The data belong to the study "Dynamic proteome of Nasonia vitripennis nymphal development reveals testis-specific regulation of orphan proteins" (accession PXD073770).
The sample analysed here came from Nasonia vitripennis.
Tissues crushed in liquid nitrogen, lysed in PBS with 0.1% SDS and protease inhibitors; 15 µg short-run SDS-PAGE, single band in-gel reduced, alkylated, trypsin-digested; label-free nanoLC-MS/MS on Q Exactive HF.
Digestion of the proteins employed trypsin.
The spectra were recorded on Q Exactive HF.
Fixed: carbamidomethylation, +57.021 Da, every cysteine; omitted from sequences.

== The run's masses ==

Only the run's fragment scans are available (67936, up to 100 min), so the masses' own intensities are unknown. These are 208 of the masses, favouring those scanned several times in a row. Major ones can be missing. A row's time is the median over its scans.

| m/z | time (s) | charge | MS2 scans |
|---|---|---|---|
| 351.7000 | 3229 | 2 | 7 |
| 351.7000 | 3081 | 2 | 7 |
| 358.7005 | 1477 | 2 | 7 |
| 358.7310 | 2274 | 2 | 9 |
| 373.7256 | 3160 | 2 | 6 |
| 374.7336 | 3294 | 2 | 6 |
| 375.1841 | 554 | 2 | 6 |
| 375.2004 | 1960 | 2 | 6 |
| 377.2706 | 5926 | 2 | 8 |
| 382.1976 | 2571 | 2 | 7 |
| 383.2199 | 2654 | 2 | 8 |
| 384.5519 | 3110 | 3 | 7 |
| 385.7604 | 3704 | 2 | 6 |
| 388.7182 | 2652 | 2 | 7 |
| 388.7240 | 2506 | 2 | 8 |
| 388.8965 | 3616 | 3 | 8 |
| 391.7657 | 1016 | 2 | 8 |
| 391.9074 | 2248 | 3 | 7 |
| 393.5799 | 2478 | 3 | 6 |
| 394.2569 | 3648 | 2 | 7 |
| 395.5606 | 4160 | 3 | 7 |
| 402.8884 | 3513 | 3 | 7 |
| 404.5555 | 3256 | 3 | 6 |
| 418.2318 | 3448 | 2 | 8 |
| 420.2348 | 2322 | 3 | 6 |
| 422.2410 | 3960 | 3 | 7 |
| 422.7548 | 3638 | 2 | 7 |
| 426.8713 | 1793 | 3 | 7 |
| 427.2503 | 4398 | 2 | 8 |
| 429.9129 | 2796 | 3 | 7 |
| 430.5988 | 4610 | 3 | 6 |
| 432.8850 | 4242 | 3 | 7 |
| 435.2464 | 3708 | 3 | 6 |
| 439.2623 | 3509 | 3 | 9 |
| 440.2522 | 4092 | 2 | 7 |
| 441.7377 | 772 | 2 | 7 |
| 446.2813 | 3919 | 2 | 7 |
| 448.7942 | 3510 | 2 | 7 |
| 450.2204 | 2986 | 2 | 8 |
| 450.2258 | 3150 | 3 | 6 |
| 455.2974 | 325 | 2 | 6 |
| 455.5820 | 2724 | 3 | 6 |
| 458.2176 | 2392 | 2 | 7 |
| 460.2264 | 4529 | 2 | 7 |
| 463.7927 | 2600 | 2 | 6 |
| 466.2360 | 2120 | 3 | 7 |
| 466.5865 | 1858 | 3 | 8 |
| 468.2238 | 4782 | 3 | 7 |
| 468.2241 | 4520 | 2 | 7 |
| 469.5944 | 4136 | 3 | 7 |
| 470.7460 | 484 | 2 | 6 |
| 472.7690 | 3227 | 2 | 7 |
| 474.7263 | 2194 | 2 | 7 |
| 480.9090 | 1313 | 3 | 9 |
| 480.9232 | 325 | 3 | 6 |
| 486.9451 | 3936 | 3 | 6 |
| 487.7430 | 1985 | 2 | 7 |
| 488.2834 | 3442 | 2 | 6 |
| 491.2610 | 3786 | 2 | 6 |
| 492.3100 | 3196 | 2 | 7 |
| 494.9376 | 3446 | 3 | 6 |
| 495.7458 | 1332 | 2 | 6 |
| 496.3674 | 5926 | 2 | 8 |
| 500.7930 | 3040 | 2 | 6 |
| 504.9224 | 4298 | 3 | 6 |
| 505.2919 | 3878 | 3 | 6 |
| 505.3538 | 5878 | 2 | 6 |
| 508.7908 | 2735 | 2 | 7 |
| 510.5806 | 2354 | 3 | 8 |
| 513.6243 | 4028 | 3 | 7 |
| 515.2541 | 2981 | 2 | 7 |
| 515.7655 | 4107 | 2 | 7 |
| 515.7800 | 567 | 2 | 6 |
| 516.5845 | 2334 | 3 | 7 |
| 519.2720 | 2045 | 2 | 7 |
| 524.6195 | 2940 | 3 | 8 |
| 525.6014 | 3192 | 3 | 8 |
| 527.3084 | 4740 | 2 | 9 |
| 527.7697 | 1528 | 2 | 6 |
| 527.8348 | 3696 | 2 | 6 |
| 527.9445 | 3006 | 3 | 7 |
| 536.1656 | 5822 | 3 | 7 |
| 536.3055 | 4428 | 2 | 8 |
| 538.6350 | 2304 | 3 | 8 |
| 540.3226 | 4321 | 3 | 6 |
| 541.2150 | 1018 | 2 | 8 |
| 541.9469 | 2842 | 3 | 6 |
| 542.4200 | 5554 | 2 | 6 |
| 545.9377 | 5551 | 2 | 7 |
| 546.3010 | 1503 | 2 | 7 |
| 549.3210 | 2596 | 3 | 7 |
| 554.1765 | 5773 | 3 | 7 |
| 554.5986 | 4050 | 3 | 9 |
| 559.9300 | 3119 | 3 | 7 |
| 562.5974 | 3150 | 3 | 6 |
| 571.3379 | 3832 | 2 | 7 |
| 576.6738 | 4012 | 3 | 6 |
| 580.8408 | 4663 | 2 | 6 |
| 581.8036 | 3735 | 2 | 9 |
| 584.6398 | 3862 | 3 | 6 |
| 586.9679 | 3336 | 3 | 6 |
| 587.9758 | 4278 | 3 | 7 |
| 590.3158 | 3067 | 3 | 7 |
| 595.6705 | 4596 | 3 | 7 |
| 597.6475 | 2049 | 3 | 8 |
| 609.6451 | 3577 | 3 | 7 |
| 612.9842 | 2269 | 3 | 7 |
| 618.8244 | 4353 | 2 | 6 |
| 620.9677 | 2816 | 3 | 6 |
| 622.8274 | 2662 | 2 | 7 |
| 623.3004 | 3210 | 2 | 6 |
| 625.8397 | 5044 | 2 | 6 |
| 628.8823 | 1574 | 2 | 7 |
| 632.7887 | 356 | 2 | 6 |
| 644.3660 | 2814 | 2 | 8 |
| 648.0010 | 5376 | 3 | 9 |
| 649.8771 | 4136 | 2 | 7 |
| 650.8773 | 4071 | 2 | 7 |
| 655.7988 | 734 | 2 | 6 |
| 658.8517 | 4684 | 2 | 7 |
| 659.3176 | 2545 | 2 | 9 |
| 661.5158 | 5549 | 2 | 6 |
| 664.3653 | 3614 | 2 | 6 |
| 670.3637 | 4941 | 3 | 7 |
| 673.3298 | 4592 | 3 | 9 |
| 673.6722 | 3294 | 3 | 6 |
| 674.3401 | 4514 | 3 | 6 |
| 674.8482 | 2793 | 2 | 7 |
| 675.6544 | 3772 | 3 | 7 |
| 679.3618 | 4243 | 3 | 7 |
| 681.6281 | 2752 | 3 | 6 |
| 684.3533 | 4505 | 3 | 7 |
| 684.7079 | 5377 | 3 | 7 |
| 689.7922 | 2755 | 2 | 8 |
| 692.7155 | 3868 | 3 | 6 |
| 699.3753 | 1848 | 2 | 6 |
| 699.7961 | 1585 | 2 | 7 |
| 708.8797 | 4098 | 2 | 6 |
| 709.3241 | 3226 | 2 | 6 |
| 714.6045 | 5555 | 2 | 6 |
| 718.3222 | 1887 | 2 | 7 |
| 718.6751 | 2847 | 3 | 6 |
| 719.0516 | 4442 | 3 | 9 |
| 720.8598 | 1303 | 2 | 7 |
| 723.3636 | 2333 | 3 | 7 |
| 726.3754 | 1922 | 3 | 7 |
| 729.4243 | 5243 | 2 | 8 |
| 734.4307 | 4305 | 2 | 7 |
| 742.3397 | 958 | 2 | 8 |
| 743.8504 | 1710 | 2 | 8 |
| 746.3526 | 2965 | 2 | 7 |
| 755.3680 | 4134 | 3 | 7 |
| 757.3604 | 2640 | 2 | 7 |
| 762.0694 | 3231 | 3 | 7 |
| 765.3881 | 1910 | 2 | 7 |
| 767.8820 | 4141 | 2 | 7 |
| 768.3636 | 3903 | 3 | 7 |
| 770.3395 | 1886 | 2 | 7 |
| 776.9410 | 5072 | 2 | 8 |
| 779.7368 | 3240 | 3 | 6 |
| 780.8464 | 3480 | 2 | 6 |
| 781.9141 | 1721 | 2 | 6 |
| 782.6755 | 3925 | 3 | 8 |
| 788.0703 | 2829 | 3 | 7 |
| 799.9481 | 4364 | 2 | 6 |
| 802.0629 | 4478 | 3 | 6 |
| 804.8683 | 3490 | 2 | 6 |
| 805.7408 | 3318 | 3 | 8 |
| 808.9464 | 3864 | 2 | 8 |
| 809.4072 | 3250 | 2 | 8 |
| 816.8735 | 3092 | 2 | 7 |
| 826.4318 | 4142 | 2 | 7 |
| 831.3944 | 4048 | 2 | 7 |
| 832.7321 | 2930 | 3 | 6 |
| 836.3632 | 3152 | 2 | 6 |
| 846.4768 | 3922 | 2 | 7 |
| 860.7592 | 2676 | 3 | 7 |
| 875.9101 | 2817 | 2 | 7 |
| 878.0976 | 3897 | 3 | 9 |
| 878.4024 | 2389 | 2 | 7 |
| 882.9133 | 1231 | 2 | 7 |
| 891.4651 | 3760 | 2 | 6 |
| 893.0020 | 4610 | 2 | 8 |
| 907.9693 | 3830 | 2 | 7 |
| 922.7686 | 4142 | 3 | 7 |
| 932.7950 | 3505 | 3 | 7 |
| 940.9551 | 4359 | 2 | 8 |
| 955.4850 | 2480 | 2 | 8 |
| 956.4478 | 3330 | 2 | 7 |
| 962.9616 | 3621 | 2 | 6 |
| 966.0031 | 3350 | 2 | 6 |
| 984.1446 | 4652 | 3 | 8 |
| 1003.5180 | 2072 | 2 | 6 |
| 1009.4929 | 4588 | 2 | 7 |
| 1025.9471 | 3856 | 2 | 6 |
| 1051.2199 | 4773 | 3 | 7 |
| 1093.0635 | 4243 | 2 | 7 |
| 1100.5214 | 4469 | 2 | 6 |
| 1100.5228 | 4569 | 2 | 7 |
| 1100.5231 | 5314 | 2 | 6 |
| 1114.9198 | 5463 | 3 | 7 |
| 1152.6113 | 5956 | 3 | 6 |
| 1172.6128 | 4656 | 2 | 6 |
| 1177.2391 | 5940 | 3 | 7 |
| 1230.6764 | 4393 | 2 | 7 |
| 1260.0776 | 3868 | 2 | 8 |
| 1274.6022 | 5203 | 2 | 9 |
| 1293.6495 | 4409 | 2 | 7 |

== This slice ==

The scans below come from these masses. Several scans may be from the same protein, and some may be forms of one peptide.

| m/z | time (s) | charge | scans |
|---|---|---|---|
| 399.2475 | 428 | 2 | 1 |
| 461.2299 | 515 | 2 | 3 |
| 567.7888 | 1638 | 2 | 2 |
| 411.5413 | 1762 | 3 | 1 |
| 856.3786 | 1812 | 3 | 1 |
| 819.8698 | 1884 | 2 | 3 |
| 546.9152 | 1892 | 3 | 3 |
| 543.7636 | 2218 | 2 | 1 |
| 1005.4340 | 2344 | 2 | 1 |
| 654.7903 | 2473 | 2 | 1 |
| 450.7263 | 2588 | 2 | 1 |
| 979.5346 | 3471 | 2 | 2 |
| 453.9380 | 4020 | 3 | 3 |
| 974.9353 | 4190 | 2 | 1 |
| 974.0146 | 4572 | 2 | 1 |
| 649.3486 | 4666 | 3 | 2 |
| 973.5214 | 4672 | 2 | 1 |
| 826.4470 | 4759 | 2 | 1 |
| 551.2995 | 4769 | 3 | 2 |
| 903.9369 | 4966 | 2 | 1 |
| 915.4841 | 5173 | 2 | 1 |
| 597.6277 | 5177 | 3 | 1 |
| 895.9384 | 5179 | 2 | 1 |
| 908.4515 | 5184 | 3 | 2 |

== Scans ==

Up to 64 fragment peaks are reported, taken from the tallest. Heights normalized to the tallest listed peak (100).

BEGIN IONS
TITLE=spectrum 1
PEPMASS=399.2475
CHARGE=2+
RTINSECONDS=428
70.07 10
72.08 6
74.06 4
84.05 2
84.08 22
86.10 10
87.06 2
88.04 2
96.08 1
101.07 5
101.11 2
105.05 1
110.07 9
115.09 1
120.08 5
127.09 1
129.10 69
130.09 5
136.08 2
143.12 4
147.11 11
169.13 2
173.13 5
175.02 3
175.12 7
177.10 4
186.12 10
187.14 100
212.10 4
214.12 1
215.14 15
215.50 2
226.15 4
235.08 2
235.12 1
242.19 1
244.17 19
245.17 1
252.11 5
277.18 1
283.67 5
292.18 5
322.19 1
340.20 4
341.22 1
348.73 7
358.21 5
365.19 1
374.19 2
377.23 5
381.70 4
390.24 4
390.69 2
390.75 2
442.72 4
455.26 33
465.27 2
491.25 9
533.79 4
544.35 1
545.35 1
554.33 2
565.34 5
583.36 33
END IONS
Fragment assignments: y1+ = 147.11; y2+ = 244.17; y3+ = 358.21; y4+ = 455.26; y5+ = 583.36; y5++ = 292.18; y6++ = 348.73; b2+ = 215.14; b5+ = 554.33; y1-H2O+ = 129.10; y1-NH3+ = 130.09; y2-H2O+ = 226.15; y3-H2O+ = 340.20; y5-NH3++ = 283.67; a1+ = 74.06; a2+ = 187.14; parent-H2O++ = 390.24; int PN = 212.10; int IK = 242.19; Imm-P = 70.07; Imm-K-NH3 = 84.08; Imm-L/I = 86.10; Imm-N = 87.06; Imm-K = 101.11
Possible sequences: {"TIKPNPK": "99%"}

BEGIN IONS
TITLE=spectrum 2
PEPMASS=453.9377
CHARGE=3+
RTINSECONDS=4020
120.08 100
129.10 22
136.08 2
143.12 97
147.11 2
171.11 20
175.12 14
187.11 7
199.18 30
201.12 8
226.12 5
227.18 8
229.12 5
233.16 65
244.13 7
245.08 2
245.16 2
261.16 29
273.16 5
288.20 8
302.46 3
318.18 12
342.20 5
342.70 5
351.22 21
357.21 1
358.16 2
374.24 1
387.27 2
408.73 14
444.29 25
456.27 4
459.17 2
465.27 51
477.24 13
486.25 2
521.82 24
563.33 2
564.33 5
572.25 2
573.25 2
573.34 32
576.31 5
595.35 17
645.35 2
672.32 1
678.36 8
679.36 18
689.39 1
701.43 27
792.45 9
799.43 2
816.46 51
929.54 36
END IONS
Fragment assignments: y1+ = 175.12; y2+ = 288.20; y3+ = 387.27; y4+ = 444.29; y5+ = 573.34; y6+ = 701.43; y6++ = 351.22; y7+ = 816.46; y7++ = 408.73; y8+ = 929.54; y8++ = 465.27; y9++ = 521.82; y10++ = 595.35; b2+ = 171.11; b3+ = 318.18; y6-NH3++ = 342.70; y7-NH3+ = 799.43; y8-H2O++ = 456.27; a2+ = 143.12; int II-CO = 199.18; int ID-CO = 201.12; int II = 227.18; int ID = 229.12; int LF-CO = 233.16; int DK = 244.13; int LF = 261.16; int IID = 342.20; int IDK = 357.21; int LFI = 374.24; Imm-F = 120.08
Possible sequences: {"GLFIIDKEGVLR": "99%"}

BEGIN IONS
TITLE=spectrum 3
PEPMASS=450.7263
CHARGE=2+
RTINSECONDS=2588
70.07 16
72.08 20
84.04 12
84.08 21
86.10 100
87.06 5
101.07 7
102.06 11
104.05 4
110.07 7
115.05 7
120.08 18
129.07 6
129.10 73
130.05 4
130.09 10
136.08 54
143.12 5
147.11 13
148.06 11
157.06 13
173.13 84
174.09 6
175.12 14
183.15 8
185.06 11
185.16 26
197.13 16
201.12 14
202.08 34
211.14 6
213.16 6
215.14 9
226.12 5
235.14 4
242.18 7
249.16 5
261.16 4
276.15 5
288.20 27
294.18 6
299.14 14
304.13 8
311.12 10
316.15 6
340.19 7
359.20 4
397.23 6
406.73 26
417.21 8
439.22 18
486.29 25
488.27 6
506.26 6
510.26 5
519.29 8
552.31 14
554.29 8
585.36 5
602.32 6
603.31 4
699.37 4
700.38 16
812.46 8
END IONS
Fragment assignments: y1+ = 148.06; y2+ = 311.12; y3+ = 439.22; y5+ = 699.37; b2+ = 202.08; y1-H2O+ = 130.05; b2-NH3+ = 185.06; a2+ = 174.09; Imm-E-H2O = 84.04; Imm-K-NH3 = 84.08; Imm-L/I = 86.10; Imm-N = 87.06; Imm-E = 102.06; Imm-F = 120.08; Imm-Y = 136.08
Possible sequences: {"SNFLKYE": "99%"}

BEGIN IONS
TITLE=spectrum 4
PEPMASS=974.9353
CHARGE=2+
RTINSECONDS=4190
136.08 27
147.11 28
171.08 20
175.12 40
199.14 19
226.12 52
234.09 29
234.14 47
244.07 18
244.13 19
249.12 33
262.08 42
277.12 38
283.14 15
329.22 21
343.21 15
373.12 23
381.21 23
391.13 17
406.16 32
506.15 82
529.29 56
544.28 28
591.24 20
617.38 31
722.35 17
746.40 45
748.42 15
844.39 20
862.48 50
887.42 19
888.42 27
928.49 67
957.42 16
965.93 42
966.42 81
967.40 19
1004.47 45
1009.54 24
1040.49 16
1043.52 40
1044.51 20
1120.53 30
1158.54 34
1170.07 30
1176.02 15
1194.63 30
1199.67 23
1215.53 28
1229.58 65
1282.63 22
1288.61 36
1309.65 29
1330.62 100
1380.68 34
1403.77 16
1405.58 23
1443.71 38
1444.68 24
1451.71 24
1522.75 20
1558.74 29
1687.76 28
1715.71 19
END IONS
Fragment assignments: y1+ = 147.11; y2+ = 234.14; y3+ = 381.21; y4+ = 544.28; y7+ = 928.49; y8+ = 1043.52; y9+ = 1158.54; y10+ = 1229.58; y11+ = 1330.62; y12+ = 1443.71; y12++ = 722.35; y13+ = 1558.74; y14+ = 1687.76; y14++ = 844.39; b2+ = 262.08; b3+ = 391.13; b4+ = 506.15; b12+ = 1405.58; b14+ = 1715.71; b2-H2O+ = 244.07; b3-H2O+ = 373.12; a2+ = 234.09; parent-H2O++ = 965.93; parent-NH3++ = 966.42; Imm-Y = 136.08
Possible sequences: {"CTEDLTADDLRDYFSK": "99%"}

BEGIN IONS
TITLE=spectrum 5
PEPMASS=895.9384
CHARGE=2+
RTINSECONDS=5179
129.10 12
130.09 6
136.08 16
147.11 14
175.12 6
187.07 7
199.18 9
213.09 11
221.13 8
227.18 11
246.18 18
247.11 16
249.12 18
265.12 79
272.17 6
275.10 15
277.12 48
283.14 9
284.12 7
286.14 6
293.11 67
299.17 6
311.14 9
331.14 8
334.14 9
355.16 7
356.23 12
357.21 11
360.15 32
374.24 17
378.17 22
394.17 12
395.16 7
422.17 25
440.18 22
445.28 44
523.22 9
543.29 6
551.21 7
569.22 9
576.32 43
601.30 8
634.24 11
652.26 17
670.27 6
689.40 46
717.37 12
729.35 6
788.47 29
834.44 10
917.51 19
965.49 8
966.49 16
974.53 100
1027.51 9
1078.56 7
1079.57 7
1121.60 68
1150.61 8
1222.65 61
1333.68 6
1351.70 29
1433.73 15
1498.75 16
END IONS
Fragment assignments: y1+ = 147.11; y2+ = 246.18; y3+ = 374.24; y4+ = 445.28; y5+ = 576.32; y6+ = 689.40; y7+ = 788.47; y8+ = 917.51; y9+ = 974.53; y10+ = 1121.60; y11+ = 1222.65; y12+ = 1351.70; y13+ = 1498.75; b2+ = 293.11; b3+ = 440.18; b4+ = 569.22; b5+ = 670.27; y1-H2O+ = 129.10; y1-NH3+ = 130.09; y3-H2O+ = 356.23; y3-NH3+ = 357.21; y12-H2O+ = 1333.68; b2-H2O+ = 275.10; b3-H2O+ = 422.17; b4-H2O+ = 551.21; b5-H2O+ = 652.26; a2+ = 265.12; int GE = 187.07; int TF-CO = 221.13; int TF = 249.12; int FE = 277.12; int YF-CO = 283.14; int GEV = 286.14; int AQV = 299.17; int YF = 311.14; int MAQ = 331.14; int FGE = 334.14; int FET-H2O = 360.15; int FET = 378.17; Imm-Y = 136.08
Possible sequences: {"EYFETFGEVLMAQVK": "99%"}

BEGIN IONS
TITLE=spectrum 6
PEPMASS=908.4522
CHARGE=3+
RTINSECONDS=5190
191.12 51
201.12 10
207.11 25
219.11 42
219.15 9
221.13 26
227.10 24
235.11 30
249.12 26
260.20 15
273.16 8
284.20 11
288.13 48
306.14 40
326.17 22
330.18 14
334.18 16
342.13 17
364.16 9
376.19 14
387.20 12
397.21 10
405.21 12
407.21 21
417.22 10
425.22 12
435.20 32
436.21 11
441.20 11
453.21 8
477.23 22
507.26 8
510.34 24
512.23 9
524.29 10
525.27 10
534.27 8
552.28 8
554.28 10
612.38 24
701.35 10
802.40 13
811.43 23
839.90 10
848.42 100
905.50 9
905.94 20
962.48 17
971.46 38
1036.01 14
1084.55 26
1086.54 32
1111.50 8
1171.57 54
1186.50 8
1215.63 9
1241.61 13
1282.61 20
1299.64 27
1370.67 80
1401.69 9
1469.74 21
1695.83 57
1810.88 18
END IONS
Fragment assignments: y2+ = 260.20; y4+ = 510.34; y7+ = 811.43; y8+ = 971.46; y9+ = 1084.55; y10+ = 1171.57; y11+ = 1299.64; y12+ = 1370.67; y13+ = 1469.74; y15+ = 1695.83; y15++ = 848.42; y16+ = 1810.88; y16++ = 905.94; y17++ = 962.48; y18++ = 1036.01; y19++ = 1086.54; b2+ = 219.11; b3+ = 306.14; b4+ = 453.21; b5+ = 552.28; y7-H2O++ = 397.21; y8-H2O++ = 477.23; y11-NH3+ = 1282.61; y15-NH3++ = 839.90; b3-H2O+ = 288.13; b4-H2O+ = 435.20; b5-H2O+ = 534.27; a2+ = 191.12; a4+ = 425.22; a5+ = 524.29; int VT = 201.12; int FS-CO = 207.11; int TF-CO = 221.13; int PE = 227.10; int FS = 235.11; int TF = 249.12; int LDP = 326.17; int SFV = 334.18; int DPE = 342.13; int FLD = 376.19; int DPEV = 441.20; int PEVAQ = 525.27
Possible sequences: {"AFSFVTFLDPEVAQSLCGEDHIIK": "99%"}

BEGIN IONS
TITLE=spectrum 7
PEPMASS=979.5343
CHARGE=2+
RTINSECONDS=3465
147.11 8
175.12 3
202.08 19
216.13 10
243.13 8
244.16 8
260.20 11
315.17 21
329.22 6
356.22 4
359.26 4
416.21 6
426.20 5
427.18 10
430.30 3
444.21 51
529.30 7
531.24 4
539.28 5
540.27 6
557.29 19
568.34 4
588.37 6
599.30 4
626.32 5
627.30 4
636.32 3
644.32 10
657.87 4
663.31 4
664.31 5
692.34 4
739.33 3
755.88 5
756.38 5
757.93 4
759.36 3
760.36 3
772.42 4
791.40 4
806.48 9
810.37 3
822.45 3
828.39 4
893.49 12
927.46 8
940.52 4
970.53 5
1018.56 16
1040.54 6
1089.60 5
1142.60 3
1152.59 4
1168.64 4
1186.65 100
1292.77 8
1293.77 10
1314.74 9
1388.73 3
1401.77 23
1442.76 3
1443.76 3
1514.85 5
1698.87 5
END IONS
Fragment assignments: y1+ = 147.11; y2+ = 260.20; y3+ = 359.26; y4+ = 430.30; y6+ = 588.37; y8+ = 806.48; y10+ = 1018.56; y11+ = 1089.60; y12+ = 1186.65; y13+ = 1314.74; y13++ = 657.87; y14+ = 1401.77; y15+ = 1514.85; y15++ = 757.93; y16++ = 822.45; b2+ = 202.08; b3+ = 315.17; b4+ = 444.21; b5+ = 557.29; b6+ = 644.32; b7+ = 772.42; b9+ = 940.52; b11+ = 1152.59; b17+ = 1698.87; y12-H2O+ = 1168.64; b4-H2O+ = 426.20; b4-NH3+ = 427.18; b5-H2O+ = 539.28; b5-NH3+ = 540.27; b6-H2O+ = 626.32; b6-NH3+ = 627.30; b15-H2O++ = 755.88; b16-H2O++ = 791.40; a4+ = 416.21; a5+ = 529.30; parent-H2O++ = 970.53; int SK = 216.13; int LE = 243.13; int ISK = 329.22; int LEI = 356.22; b15-H2O++ M+1 = 756.38
Possible sequences: {"SNLEISKPAPDFAGTAVIK": "99%"}

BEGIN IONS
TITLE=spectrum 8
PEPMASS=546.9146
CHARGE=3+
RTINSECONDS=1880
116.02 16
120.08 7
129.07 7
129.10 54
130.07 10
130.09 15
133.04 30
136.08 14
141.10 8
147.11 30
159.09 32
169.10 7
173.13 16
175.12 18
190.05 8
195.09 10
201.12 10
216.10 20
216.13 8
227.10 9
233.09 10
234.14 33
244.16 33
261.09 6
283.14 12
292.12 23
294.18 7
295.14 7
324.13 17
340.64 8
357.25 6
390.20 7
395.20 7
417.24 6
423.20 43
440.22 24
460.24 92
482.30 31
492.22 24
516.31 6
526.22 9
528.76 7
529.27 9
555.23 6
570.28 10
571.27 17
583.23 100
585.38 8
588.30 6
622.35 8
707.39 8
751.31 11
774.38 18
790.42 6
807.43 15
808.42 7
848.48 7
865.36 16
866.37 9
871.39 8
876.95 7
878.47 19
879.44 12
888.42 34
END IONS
Fragment assignments: y1+ = 147.11; y2+ = 234.14; y4+ = 460.24; y5+ = 588.30; y6+ = 774.38; y7+ = 888.42; y9++ = 528.76; b2+ = 195.09; b3+ = 324.13; b4+ = 423.20; b5+ = 583.23; b5++ = 292.12; b6++ = 340.64; b8+ = 865.36; b9++ = 526.22; y1-H2O+ = 129.10; y1-NH3+ = 130.09; y2-H2O+ = 216.13; y5-H2O+ = 570.28; y5-NH3+ = 571.27; y7-NH3+ = 871.39; a4+ = 395.20; a5+ = 555.23; int PA-CO = 141.10; int PA = 169.10; int PE = 227.10; int PAN = 283.14; Imm-C(cam) = 133.04; Imm-W = 159.09
Possible sequences: {"HGEVCPANWQPESK": "99%"}

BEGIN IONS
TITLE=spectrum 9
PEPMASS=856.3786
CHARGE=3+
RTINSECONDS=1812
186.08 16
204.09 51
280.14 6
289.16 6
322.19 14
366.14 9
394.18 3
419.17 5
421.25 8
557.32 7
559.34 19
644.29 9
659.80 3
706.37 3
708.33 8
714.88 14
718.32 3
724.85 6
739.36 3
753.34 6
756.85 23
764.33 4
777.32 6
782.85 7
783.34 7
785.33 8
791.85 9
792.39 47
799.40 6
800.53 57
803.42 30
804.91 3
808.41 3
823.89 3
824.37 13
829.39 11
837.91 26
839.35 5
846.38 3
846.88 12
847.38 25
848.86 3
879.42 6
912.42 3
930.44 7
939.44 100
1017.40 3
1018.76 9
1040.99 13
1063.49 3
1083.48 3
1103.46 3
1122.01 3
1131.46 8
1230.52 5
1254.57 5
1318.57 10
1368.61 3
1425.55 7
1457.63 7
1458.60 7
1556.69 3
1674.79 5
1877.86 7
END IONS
Fragment assignments: y9+ = 1083.48; y11+ = 1254.57; b3+ = 322.19; b4+ = 421.25; oxonium HexNAc-H2O = 186.08; oxonium HexNAc = 204.09; oxonium HexHexNAc = 366.14; Y0++ = 837.91; Y1++ = 939.44; Y2++ = 1040.99; Y3++ = 1122.01; Y0+ = 1674.79; Y1+ = 1877.86
Possible sequences: {"AIHVGN[Glycan:HexNAc2Hex3]CSFNTQAQK": "90%"}

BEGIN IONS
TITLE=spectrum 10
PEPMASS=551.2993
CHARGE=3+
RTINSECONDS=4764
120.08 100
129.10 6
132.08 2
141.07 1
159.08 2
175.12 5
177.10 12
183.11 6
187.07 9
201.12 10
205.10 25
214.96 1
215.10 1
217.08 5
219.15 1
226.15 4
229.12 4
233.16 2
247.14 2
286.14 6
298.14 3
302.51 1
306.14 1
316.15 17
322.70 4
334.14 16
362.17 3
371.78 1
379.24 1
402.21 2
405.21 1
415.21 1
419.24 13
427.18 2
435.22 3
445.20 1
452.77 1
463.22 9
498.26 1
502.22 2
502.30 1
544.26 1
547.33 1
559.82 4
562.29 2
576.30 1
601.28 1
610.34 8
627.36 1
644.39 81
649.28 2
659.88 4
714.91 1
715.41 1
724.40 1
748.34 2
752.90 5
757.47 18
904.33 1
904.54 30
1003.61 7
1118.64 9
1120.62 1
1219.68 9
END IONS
Fragment assignments: y1+ = 175.12; y3+ = 419.24; y4+ = 547.33; y5+ = 644.39; y5++ = 322.70; y6+ = 757.47; y6++ = 379.24; y7+ = 904.54; y7++ = 452.77; y8+ = 1003.61; y8++ = 502.30; y9+ = 1118.64; y9++ = 559.82; y10+ = 1219.68; y10++ = 610.34; y11++ = 659.88; y12++ = 724.40; y13++ = 752.90; b2+ = 205.10; b3+ = 334.14; b6+ = 649.28; b7+ = 748.34; y3-NH3+ = 402.21; y5-NH3+ = 627.36; a2+ = 177.10; a3+ = 306.14; int GE-CO = 159.08; int VT-H2O = 183.11; int GE = 187.07; int VT = 201.12; int DV = 215.10; int TD = 217.08; int VF-CO = 219.15; int PK = 226.15; int EV = 229.12; int VF = 247.14; int GEV = 286.14; int VTD-H2O = 298.14; int VTD = 316.15; int DVF = 362.17; int TDVF = 463.22; Imm-F = 120.08
Possible sequences: {"FGEVTDVFIPKPFR": "99%"}

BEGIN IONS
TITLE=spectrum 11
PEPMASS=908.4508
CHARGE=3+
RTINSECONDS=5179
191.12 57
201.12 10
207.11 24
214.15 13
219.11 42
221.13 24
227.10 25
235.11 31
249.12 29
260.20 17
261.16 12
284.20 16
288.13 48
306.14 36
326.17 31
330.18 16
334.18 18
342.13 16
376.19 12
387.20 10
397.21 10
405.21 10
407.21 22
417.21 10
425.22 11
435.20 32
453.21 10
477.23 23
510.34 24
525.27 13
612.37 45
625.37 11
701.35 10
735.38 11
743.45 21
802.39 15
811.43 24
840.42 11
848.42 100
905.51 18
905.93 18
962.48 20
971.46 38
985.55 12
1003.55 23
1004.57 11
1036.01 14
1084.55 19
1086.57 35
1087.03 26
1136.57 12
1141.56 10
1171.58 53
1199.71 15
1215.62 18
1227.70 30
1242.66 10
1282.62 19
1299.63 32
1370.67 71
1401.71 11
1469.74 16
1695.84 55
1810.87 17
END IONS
Same precursor as scan 6 and at about the same time. Shared peaks include that scan's y12+, y13+, y15+, y15++, y16+, y16++, y17++ and y18++.
Fragment assignments: y2+ = 260.20; y4+ = 510.34; y5+ = 625.37; y7+ = 811.43; y8+ = 971.46; y9+ = 1084.55; y10+ = 1171.58; y11+ = 1299.63; y12+ = 1370.67; y13+ = 1469.74; y13++ = 735.38; y15+ = 1695.84; y15++ = 848.42; y16+ = 1810.87; y16++ = 905.93; y17++ = 962.48; y18++ = 1036.01; b2+ = 219.11; b3+ = 306.14; b4+ = 453.21; y8-H2O++ = 477.23; y11-NH3+ = 1282.62; b3-H2O+ = 288.13; b4-H2O+ = 435.20; a2+ = 191.12; a4+ = 425.22; int VT = 201.12; int FS-CO = 207.11; int TF-CO = 221.13; int PE = 227.10; int FS = 235.11; int TF = 249.12; int FL = 261.16; int LDP = 326.17; int SFV = 334.18; int DPE = 342.13; int FLD = 376.19; int PEVA = 397.21; int PEVAQ = 525.27
Possible sequences: {"AFSFVTFLDPEVAQSLCGEDHIIK": "99%"}

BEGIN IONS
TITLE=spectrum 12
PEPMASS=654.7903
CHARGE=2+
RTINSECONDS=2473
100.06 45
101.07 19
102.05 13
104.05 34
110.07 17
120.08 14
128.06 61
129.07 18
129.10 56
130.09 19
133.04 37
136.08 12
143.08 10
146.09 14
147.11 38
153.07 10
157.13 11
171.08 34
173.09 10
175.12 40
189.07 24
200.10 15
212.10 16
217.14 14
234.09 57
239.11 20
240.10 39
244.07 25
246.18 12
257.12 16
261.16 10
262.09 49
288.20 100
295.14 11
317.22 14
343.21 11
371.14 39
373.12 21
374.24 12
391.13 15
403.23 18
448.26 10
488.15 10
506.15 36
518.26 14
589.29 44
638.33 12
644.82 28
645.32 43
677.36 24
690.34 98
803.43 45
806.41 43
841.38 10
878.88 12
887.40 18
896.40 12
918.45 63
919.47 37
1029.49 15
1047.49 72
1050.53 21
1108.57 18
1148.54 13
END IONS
Against scan 4, the neutral mass is about 640.29 Da lighter. Recurring here: scan 4's b2+, b3+ and b4+. Shifted by that mass: that scan's y7+ to 288.20 (y2+ here), y8+ to 403.23 (y3+ here), y9+ to 518.26 (y4+ here), y10+ to 589.29 (y5+ here), y11+ to 690.34 (y6+ here).
Fragment assignments: y1+ = 175.12; y2+ = 288.20; y3+ = 403.23; y4+ = 518.26; y5+ = 589.29; y6+ = 690.34; y7+ = 803.43; y8+ = 918.45; y9+ = 1047.49; y10+ = 1148.54; b2+ = 262.09; b3+ = 391.13; b4+ = 506.15; y9-H2O+ = 1029.49; b2-H2O+ = 244.07; b3-H2O+ = 373.12; b4-H2O+ = 488.15; a1+ = 133.04; a2+ = 234.09; int TA = 173.09; Imm-E = 102.05
Possible sequences: {"CTEDLTADDLR": "99%"}
Likely interfering peptide: QQMIETQMAVK (2+), giving y1+ = 147.11; y2+ = 246.18; b2+ = 257.12; y3+ = 317.22; y6+ = 677.36; y7+ = 806.41; y9+ = 1050.53

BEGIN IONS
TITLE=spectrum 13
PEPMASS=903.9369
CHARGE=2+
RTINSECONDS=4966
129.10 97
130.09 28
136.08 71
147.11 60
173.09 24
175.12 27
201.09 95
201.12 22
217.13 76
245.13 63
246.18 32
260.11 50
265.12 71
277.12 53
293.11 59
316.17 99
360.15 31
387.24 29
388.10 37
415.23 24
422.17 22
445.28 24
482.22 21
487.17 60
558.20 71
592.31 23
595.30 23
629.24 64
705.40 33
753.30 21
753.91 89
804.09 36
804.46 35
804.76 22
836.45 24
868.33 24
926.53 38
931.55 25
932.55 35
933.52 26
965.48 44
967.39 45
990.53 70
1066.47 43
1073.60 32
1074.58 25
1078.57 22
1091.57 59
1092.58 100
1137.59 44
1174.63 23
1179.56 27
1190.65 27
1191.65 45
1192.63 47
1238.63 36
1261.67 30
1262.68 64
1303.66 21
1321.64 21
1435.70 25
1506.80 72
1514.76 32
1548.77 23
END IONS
Against scan 5, this peptide measures about 16.00 Da heavier. Recurring here: that scan's b2+, y1+, y2+ and y4+. Shifted by that mass: that scan's y5+ to 592.31, y6+ to 705.40, y7+ to 804.46, y9+ to 990.53, y10+ to 1137.59.
Fragment assignments: y1+ = 147.11; y2+ = 246.18; y4+ = 445.28; y5+ = 592.31; y6+ = 705.40; y7+ = 804.46; y9+ = 990.53; y10+ = 1137.59; y11+ = 1238.63; y13+ = 1514.76; b2+ = 293.11; y1-H2O+ = 129.10; y1-NH3+ = 130.09; y9-CH4SO+ = 926.53; y10-CH4SO+ = 1073.60; b3-H2O+ = 422.17; a2+ = 265.12; Imm-Y = 136.08
Possible sequences: {"EYFETFGEVLM[Oxidation]AQVK": "99%"}

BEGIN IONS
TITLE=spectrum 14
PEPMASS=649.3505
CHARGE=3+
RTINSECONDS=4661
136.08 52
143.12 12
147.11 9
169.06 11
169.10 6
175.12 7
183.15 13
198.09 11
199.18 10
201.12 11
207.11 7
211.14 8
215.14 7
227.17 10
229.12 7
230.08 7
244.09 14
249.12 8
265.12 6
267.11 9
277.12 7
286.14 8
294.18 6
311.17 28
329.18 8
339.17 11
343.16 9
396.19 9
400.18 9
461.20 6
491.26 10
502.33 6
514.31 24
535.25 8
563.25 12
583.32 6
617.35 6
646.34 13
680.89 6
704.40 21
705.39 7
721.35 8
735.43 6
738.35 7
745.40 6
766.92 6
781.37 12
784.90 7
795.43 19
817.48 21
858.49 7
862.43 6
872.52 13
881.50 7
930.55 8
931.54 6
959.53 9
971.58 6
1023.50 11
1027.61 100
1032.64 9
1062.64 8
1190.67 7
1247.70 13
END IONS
Fragment assignments: y1+ = 147.11; y4+ = 502.33; y5+ = 617.35; y6+ = 704.40; y7+ = 817.48; y8+ = 930.55; y9+ = 1027.61; y9++ = 514.31; y10+ = 1190.67; y11+ = 1247.70; y12++ = 680.89; y14++ = 766.92; y15++ = 795.43; b3+ = 244.09; b2-H2O+ = 169.06; b4-H2O+ = 339.17; b5-H2O+ = 396.19; b9-H2O+ = 738.35; int PL-CO = 183.15; int LL-CO = 199.18; int LS = 201.12; int PL = 211.14; int LL = 227.17; int DL = 229.12; int GGD = 230.08; int GDL = 286.14; Imm-Y = 136.08
Possible sequences: {"EGGLGGDLGYPLLSDLNKK": "90%"}

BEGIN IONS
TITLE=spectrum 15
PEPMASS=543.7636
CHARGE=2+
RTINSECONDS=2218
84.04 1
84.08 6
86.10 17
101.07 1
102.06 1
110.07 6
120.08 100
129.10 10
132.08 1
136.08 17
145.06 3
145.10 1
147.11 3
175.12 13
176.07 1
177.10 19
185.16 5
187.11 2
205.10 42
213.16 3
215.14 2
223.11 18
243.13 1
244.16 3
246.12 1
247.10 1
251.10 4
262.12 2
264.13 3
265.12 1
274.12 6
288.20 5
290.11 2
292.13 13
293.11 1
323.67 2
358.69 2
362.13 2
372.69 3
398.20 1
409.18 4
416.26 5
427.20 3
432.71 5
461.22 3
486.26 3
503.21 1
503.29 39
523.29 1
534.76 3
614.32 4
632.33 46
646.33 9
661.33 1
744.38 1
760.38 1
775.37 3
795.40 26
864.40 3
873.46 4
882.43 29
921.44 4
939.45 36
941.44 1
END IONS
Fragment assignments: y1+ = 175.12; y2+ = 288.20; y3+ = 416.26; y4+ = 503.29; y5+ = 632.33; y6+ = 795.40; y6++ = 398.20; y7+ = 882.43; y8+ = 939.45; b2+ = 205.10; b3+ = 292.13; y4-NH3+ = 486.26; y5-H2O+ = 614.32; y7-H2O++ = 432.71; y8-H2O+ = 921.44; y8-H2O++ = 461.22; b3-H2O+ = 274.12; a2+ = 177.10; a3+ = 264.13; parent-H2O++ = 534.76; int GS = 145.06; int SY-CO = 223.11; int SY = 251.10; Imm-E-H2O = 84.04; Imm-L/I = 86.10; Imm-Q = 101.07; Imm-E = 102.06; Imm-F = 120.08; Imm-Y = 136.08
Possible sequences: {"FGSYESQLR": "99%"}

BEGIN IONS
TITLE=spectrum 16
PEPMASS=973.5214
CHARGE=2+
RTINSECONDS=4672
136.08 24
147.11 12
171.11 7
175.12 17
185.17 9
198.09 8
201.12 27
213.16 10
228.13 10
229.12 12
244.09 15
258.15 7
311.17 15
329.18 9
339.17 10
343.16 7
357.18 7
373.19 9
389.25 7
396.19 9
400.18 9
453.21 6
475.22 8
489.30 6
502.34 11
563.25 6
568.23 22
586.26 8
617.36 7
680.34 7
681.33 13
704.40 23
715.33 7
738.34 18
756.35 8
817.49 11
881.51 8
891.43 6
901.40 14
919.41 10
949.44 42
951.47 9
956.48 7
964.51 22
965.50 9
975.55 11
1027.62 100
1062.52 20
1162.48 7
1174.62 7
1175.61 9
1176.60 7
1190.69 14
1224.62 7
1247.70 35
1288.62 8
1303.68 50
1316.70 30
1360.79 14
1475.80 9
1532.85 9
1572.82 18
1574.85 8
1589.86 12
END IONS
Same neutral mass as scan 14, in a different charge state and at about the same time. Shared peaks include that scan's b3+, y1+, y4+, y5+, y6+, y9+, y10+ and y11+.
Fragment assignments: y1+ = 147.11; y3+ = 389.25; y4+ = 502.34; y5+ = 617.36; y6+ = 704.40; y9+ = 1027.62; y10+ = 1190.69; y11+ = 1247.70; y12+ = 1360.79; y13+ = 1475.80; y14+ = 1532.85; y15+ = 1589.86; b3+ = 244.09; b4+ = 357.18; b7+ = 586.26; b9+ = 756.35; b10+ = 919.41; y15-NH3+ = 1572.82; b4-H2O+ = 339.17; b5-H2O+ = 396.19; b6-H2O+ = 453.21; b7-H2O+ = 568.23; b8-H2O+ = 681.33; b9-H2O+ = 738.34; b10-H2O+ = 901.40; b13-H2O+ = 1224.62; a4+ = 329.18; a10+ = 891.43; parent-H2O++ = 964.51; int GL = 171.11; int LS = 201.12; int LN = 228.13; int DL = 229.12; int DLN = 343.16; Imm-Y = 136.08
Possible sequences: {"EGGLGGDLGYPLLSDLNKK": "90%"}

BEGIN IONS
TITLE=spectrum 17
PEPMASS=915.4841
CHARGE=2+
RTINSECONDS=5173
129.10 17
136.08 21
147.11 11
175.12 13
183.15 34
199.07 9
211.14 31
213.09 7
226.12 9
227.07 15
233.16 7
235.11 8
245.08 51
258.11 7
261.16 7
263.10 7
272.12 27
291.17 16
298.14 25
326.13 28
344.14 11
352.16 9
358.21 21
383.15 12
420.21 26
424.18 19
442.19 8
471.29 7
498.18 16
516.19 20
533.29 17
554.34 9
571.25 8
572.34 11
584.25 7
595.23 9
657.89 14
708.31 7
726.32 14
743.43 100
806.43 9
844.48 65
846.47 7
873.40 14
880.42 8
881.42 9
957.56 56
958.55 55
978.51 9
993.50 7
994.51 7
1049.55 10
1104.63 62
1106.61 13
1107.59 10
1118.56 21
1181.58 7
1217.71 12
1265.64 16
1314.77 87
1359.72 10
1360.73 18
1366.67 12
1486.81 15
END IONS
Fragment assignments: y1+ = 147.11; y3+ = 291.17; y4+ = 420.21; y5+ = 533.29; y7+ = 743.43; y8+ = 844.48; y9+ = 957.56; y10+ = 1104.63; y11+ = 1217.71; y12+ = 1314.77; y12++ = 657.89; y14+ = 1486.81; b2+ = 245.08; b3+ = 344.14; b5+ = 516.19; b7+ = 726.32; b8+ = 873.40; y1-H2O+ = 129.10; b2-H2O+ = 227.07; b3-H2O+ = 326.13; b5-H2O+ = 498.18; b6-H2O+ = 595.23; b7-H2O+ = 708.31; int PL-CO = 183.15; int PL = 211.14; int DP = 213.09; int LF-CO = 233.16; int LF = 261.16; int DVG = 272.12; int PLF = 358.21; int PLFL = 471.29; int PLFLT = 572.34
Possible sequences: {"EDVGDPLFLTPLIESGK": "99%"}

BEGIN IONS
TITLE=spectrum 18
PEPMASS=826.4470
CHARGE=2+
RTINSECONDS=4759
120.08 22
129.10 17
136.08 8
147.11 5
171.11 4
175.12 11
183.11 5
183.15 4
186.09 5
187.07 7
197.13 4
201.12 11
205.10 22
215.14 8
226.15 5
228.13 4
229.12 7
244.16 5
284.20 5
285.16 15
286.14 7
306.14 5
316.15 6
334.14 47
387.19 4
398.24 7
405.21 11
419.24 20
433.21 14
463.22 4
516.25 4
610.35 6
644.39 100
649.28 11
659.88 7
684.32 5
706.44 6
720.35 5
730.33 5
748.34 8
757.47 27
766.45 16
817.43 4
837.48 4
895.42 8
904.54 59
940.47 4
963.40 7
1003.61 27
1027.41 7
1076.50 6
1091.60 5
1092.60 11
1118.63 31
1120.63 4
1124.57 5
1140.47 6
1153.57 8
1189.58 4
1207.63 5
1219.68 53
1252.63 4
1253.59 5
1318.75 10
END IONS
Same neutral mass as scan 10, in a different charge state and at about the same time. Recurring here: that scan's y5+, y6+, y7+, y8+, y9+, y10+, y10++ and y11++.
Fragment assignments: y1+ = 175.12; y3+ = 419.24; y5+ = 644.39; y6+ = 757.47; y7+ = 904.54; y8+ = 1003.61; y9+ = 1118.63; y10+ = 1219.68; y10++ = 610.35; y11+ = 1318.75; y11++ = 659.88; b2+ = 205.10; b3+ = 334.14; b4+ = 433.21; b6+ = 649.28; b7+ = 748.34; b8+ = 895.42; b5-H2O+ = 516.25; b7-H2O+ = 730.33; a3+ = 306.14; a4+ = 405.21; a7+ = 720.35; parent-H2O++ = 817.43; int VT-H2O = 183.11; int GE = 187.07; int VT = 201.12; int PK = 226.15; int EV = 229.12; int VTD = 316.15; int TDVF = 463.22; Imm-F = 120.08
Possible sequences: {"FGEVTDVFIPKPFR": "99%"}

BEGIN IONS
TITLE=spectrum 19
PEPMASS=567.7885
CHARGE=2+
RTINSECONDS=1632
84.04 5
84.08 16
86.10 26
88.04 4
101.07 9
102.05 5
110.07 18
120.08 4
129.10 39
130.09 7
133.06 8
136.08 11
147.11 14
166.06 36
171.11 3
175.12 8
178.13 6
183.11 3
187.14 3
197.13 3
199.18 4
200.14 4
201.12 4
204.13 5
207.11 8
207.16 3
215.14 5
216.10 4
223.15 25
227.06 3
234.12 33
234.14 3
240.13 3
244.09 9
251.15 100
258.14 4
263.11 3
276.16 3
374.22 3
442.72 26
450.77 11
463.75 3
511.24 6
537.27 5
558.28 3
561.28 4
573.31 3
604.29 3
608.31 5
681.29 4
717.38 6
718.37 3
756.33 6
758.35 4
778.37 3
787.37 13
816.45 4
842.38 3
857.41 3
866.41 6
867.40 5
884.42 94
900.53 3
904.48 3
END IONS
Fragment assignments: y1+ = 147.11; y2+ = 204.13; y5+ = 561.28; y7+ = 787.37; y8+ = 884.42; y8++ = 442.72; y9++ = 511.24; b2+ = 251.15; y1-H2O+ = 129.10; y1-NH3+ = 130.09; y8-H2O+ = 866.41; y8-NH3+ = 867.40; a2+ = 223.15; int EN-CO = 216.10; int EN = 244.09; int PPENGW = 681.29; Imm-E-H2O = 84.04; Imm-K-NH3 = 84.08; Imm-L/I = 86.10; Imm-E = 102.05; Imm-H = 110.07
Possible sequences: {"LHPPENGWGK": "99%"}

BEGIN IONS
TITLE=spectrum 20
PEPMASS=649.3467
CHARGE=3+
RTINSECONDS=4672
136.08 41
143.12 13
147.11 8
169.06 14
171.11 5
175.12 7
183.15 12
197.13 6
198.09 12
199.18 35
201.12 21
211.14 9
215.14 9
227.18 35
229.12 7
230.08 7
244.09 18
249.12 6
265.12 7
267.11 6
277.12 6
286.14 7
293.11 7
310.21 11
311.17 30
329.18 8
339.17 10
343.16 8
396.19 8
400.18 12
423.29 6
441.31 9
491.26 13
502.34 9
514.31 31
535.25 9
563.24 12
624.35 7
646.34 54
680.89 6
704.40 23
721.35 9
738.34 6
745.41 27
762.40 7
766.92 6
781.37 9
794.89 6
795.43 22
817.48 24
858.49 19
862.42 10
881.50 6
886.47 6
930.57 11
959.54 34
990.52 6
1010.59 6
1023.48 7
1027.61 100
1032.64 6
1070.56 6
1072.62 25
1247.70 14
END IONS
Same neutral mass as scan 16, in a different charge state and at about the same time. The peaks in common include scan 16's b3+, y1+, y4+, y6+, y9+ and y11+.
Fragment assignments: y1+ = 147.11; y4+ = 502.34; y6+ = 704.40; y7+ = 817.48; y8+ = 930.57; y9+ = 1027.61; y9++ = 514.31; y11+ = 1247.70; y11++ = 624.35; y12++ = 680.89; y14++ = 766.92; y15++ = 795.43; b3+ = 244.09; y9-NH3+ = 1010.59; b2-H2O+ = 169.06; b4-H2O+ = 339.17; b5-H2O+ = 396.19; b9-H2O+ = 738.34; int GGD = 230.08; int GDL = 286.14; int DLN = 343.16; Imm-Y = 136.08
Possible sequences: {"EGGLGGDLGYPLLSDLNKK": "99%"}

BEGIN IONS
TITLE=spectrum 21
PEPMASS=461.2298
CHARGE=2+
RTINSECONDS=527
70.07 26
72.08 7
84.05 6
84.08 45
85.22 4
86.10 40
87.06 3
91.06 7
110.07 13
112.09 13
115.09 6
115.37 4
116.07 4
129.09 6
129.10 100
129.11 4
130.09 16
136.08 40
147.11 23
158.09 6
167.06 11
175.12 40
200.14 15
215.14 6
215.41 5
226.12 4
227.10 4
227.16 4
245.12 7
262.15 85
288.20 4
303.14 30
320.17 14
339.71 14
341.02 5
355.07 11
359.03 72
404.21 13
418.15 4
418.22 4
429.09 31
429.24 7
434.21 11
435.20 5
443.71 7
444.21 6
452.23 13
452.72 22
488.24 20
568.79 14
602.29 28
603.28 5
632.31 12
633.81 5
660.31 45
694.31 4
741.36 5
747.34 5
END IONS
Fragment assignments: y1+ = 175.12; y2+ = 262.15; y4+ = 488.24; y5+ = 602.29; b2+ = 320.17; b3+ = 434.21; b5+ = 660.31; b6+ = 747.34; y1-NH3+ = 158.09; y2-NH3+ = 245.12; y6-NH3+ = 741.36; b2-NH3+ = 303.14; a5+ = 632.31; parent-H2O++ = 452.23; parent-NH3++ = 452.72; int PE = 227.10; Imm-P = 70.07; Imm-E-H2O = 84.05; Imm-N = 87.06; Imm-R-NH3 = 112.09; Imm-R = 129.11; Imm-Y = 136.08
Possible sequences: {"YRNPESR": "98%"}

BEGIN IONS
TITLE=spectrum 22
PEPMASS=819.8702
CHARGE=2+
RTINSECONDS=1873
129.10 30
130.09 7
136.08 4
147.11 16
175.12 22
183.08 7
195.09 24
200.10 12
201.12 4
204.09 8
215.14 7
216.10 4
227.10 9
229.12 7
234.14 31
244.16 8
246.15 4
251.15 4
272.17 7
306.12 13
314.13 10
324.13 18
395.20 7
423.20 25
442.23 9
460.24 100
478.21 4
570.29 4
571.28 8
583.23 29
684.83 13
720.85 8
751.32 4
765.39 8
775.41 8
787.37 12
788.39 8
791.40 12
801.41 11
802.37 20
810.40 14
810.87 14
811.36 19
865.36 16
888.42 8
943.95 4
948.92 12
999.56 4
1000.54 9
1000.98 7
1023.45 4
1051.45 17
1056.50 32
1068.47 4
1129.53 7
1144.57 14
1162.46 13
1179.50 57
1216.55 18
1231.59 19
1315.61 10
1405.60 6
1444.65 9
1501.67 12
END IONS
The same neutral mass as scan 8, at another charge and at about the same time. Shared peaks include that scan's b3+, b4+, b5+, b8+, y1+, y2+, y4+ and y7+.
Fragment assignments: y1+ = 147.11; y2+ = 234.14; y4+ = 460.24; y7+ = 888.42; y9+ = 1056.50; y10+ = 1216.55; y11+ = 1315.61; y12+ = 1444.65; y13+ = 1501.67; b2+ = 195.09; b3+ = 324.13; b4+ = 423.20; b5+ = 583.23; b7+ = 751.32; b8+ = 865.36; b9+ = 1051.45; b10+ = 1179.50; b12+ = 1405.60; y1-H2O+ = 129.10; y1-NH3+ = 130.09; y4-H2O+ = 442.23; y5-H2O+ = 570.29; y5-NH3+ = 571.28; b3-H2O+ = 306.12; b10-NH3+ = 1162.46; a4+ = 395.20; a9+ = 1023.45; parent-H2O++ = 810.87; parent-NH3++ = 811.36; int EV-CO = 201.12; int PE = 227.10; int EV = 229.12; int PES = 314.13
Possible sequences: {"HGEVCPANWQPESK": "99%"}

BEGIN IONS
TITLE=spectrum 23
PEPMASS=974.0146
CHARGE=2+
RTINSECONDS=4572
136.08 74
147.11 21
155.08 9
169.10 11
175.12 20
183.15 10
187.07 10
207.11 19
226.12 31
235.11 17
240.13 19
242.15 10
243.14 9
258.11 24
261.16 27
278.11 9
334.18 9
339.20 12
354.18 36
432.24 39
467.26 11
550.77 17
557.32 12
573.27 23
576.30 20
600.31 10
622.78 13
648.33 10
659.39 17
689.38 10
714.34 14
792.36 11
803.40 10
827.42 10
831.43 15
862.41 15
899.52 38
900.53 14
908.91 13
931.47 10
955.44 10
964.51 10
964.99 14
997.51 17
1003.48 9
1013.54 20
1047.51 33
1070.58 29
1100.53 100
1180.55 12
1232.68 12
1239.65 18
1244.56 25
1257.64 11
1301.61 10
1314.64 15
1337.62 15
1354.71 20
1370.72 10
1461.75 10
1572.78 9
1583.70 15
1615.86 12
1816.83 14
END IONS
Fragment assignments: y1+ = 147.11; y2+ = 261.16; y5+ = 576.30; y6+ = 689.38; y8+ = 899.52; y11+ = 1232.68; y14+ = 1461.75; b8+ = 714.34; b9+ = 827.42; b11+ = 1047.51; b13+ = 1257.64; b14+ = 1370.72; b16+ = 1572.78; y2-H2O+ = 243.14; b2-H2O+ = 240.13; b4-H2O+ = 354.18; b5-H2O+ = 467.26; b13-H2O+ = 1239.65; parent-H2O++ = 964.51; parent-NH3++ = 964.99; int LGY = 334.18; Imm-Y = 136.08
Possible sequences: {"KEGGLGGDLGYPLLSDLNK via the M+1 peak": "99%"}

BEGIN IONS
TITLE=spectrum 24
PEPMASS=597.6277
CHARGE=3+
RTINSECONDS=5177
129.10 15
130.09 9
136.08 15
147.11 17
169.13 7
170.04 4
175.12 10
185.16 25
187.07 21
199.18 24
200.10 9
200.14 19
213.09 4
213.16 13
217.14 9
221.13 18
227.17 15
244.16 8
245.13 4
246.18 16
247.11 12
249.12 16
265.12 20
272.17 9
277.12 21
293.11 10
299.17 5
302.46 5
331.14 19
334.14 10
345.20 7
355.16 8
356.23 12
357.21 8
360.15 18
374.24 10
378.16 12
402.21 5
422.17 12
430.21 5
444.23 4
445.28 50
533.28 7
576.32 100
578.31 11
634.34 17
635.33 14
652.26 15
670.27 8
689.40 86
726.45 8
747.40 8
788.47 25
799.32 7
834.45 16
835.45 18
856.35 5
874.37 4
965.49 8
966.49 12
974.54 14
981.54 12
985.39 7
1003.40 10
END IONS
The same neutral mass as scan 5, in a different charge state and at about the same time. Recurring here: that scan's y1+, y2+, y3+, y4+, y5+, y6+, y7+ and y9+.
Fragment assignments: y1+ = 147.11; y2+ = 246.18; y3+ = 374.24; y4+ = 445.28; y5+ = 576.32; y6+ = 689.40; y6++ = 345.20; y7+ = 788.47; y9+ = 974.54; b2+ = 293.11; b5+ = 670.27; b7+ = 874.37; b8+ = 1003.40; y1-H2O+ = 129.10; y1-NH3+ = 130.09; y3-H2O+ = 356.23; y3-NH3+ = 357.21; b3-H2O+ = 422.17; b5-H2O+ = 652.26; b6-H2O+ = 799.32; b7-H2O+ = 856.35; b8-H2O+ = 985.39; a2+ = 265.12; int VL-CO = 185.16; int GE = 187.07; int AQ = 200.10; int VL = 213.16; int LM-CO = 217.14; int TF-CO = 221.13; int LM = 245.13; int TF = 249.12; int FE = 277.12; int AQV = 299.17; int MAQ = 331.14; int FGE = 334.14; int FET-H2O = 360.15; int FET = 378.16; int MAQV = 430.21; int LMAQ = 444.23; Imm-Y = 136.08
Possible sequences: {"EYFETFGEVLMAQVK": "99%"}

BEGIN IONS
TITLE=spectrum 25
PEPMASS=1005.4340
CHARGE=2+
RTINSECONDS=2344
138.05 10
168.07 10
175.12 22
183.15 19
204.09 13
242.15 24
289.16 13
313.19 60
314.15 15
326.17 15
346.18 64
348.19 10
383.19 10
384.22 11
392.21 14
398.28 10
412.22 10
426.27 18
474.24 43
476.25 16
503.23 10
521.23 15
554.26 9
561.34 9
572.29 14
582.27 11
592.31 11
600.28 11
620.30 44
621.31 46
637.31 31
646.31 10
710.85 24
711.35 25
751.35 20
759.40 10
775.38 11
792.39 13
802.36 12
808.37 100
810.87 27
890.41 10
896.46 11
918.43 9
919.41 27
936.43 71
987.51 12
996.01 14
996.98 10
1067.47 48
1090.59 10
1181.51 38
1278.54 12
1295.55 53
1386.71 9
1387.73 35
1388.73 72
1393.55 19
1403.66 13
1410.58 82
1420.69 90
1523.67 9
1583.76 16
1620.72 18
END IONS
Fragment assignments: y1+ = 175.12; y2+ = 289.16; y3+ = 346.18; y4+ = 474.24; y5+ = 637.31; y6+ = 751.35; y7+ = 808.37; y8+ = 936.43; y9+ = 1067.47; y10+ = 1181.51; y11+ = 1295.55; y12+ = 1410.58; y13+ = 1523.67; y14+ = 1620.72; y14++ = 810.87; b7+ = 600.28; y12-NH3+ = 1393.55; b7-H2O+ = 582.27; a7+ = 572.29; int PID = 326.17; int GPID = 383.19
Possible sequences: {"GMSGGPIDNNMQGNYQGNR": "99%"}

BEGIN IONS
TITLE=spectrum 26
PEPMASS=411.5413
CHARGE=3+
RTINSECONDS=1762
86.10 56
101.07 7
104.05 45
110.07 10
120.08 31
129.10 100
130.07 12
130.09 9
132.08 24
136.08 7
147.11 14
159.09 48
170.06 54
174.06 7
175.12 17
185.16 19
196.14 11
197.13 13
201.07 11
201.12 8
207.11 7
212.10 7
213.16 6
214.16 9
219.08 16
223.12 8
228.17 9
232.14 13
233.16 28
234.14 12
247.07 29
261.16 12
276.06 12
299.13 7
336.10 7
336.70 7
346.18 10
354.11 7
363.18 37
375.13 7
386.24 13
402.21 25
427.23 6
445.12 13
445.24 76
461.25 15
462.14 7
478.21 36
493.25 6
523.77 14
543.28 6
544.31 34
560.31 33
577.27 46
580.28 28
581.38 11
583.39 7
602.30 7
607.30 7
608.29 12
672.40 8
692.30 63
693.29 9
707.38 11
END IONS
Fragment assignments: y1+ = 147.11; y2+ = 234.14; y4+ = 445.24; y4++ = 223.12; y5+ = 544.31; y6+ = 672.40; y6++ = 336.70; y7++ = 386.24; y9++ = 523.77; b3+ = 462.14; y1-H2O+ = 129.10; y1-NH3+ = 130.09; y4-H2O+ = 427.23; int PNS = 299.13; int CDV = 375.13; Imm-W = 159.09
Possible sequences: {"WCDVKVPNSK": "99%"}

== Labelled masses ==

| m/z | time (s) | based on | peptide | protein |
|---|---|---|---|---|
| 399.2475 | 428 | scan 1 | TIKPNPK | thioredoxin-dependent peroxiredoxin (A0A7M7GJ63) |
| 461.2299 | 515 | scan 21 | YRNPESR | TAR DNA-binding protein 43 (A0A7M7LJ58) |
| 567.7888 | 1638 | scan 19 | LHPPENGWGK | TAR DNA-binding protein 43 (A0A7M7LJ58) |
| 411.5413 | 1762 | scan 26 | WCDVKVPNSK | TAR DNA-binding protein 43 (A0A7M7LJ58) |
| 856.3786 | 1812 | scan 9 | AIHVGN[Glycan:HexNAc2Hex3]CSFNTQAQK | Carboxypeptidase (A0A7M7LNG0) |
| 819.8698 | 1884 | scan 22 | HGEVCPANWQPESK | thioredoxin-dependent peroxiredoxin (A0A7M7GJ63) |
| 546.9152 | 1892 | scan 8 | HGEVCPANWQPESK | thioredoxin-dependent peroxiredoxin (A0A7M7GJ63) |
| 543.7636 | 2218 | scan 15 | FGSYESQLR | TAR DNA-binding protein 43 (A0A7M7LJ58) |
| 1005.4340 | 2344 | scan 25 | GMSGGPIDNNMQGNYQGNR | TAR DNA-binding protein 43 (A0A7M7LJ58) |
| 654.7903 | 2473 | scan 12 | CTEDLTADDLR | TAR DNA-binding protein 43 (A0A7M7LJ58) |
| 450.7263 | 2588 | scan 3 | SNFLKYE | TAR DNA-binding protein 43 (A0A7M7LJ58) |
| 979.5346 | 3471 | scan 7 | SNLEISKPAPDFAGTAVIK | thioredoxin-dependent peroxiredoxin (A0A7M7GJ63) |
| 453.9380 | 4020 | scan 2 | GLFIIDKEGVLR | thioredoxin-dependent peroxiredoxin (A0A7M7GJ63) |
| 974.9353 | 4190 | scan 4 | CTEDLTADDLRDYFSK | TAR DNA-binding protein 43 (A0A7M7LJ58) |
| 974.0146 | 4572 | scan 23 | KEGGLGGDLGYPLLSDLNK via the M+1 peak | thioredoxin-dependent peroxiredoxin (A0A7M7GJ63) |
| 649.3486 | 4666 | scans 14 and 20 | EGGLGGDLGYPLLSDLNKK | thioredoxin-dependent peroxiredoxin (A0A7M7GJ63) |
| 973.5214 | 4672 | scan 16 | EGGLGGDLGYPLLSDLNKK | thioredoxin-dependent peroxiredoxin (A0A7M7GJ63) |
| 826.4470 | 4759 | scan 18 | FGEVTDVFIPKPFR | TAR DNA-binding protein 43 (A0A7M7LJ58) |
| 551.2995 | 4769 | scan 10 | FGEVTDVFIPKPFR | TAR DNA-binding protein 43 (A0A7M7LJ58) |
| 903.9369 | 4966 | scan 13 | EYFETFGEVLM[Oxidation]AQVK | TAR DNA-binding protein 43 (A0A7M7LJ58) |
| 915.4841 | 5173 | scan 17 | EDVGDPLFLTPLIESGK | Carboxypeptidase (A0A7M7LNG0) |
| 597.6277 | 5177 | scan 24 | EYFETFGEVLMAQVK | TAR DNA-binding protein 43 (A0A7M7LJ58) |
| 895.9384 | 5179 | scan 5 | EYFETFGEVLMAQVK | TAR DNA-binding protein 43 (A0A7M7LJ58) |
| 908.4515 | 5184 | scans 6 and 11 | AFSFVTFLDPEVAQSLCGEDHIIK | TAR DNA-binding protein 43 (A0A7M7LJ58) |

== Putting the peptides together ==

- Scans 1, 2, 7, 8, 14, 16, 20, 22 and 23: 6 peptides of thioredoxin-dependent peroxiredoxin (100679472, A0A7M7GJ63). These scans cover residues 46-64, 134-153, 171-182 and 211-231 of its 241 residues.
- Scans 3, 4, 5, 6, 10, 11, 12, 13, 15, 18, 19, 21, 24, 25 and 26: 11 peptides of TAR DNA-binding protein 43 (A0A7M7LJ58). These scans cover residues 42-48, 60-69, 123-137, 153-161, 173-182, 198-251, 284-302 and 470-476 of its 476 residues.
- Scans 9 and 17: 2 peptides of Carboxypeptidase (100119114, A0A7M7LNG0). These scans cover residues 36-52 and 339-353 of its 467 residues.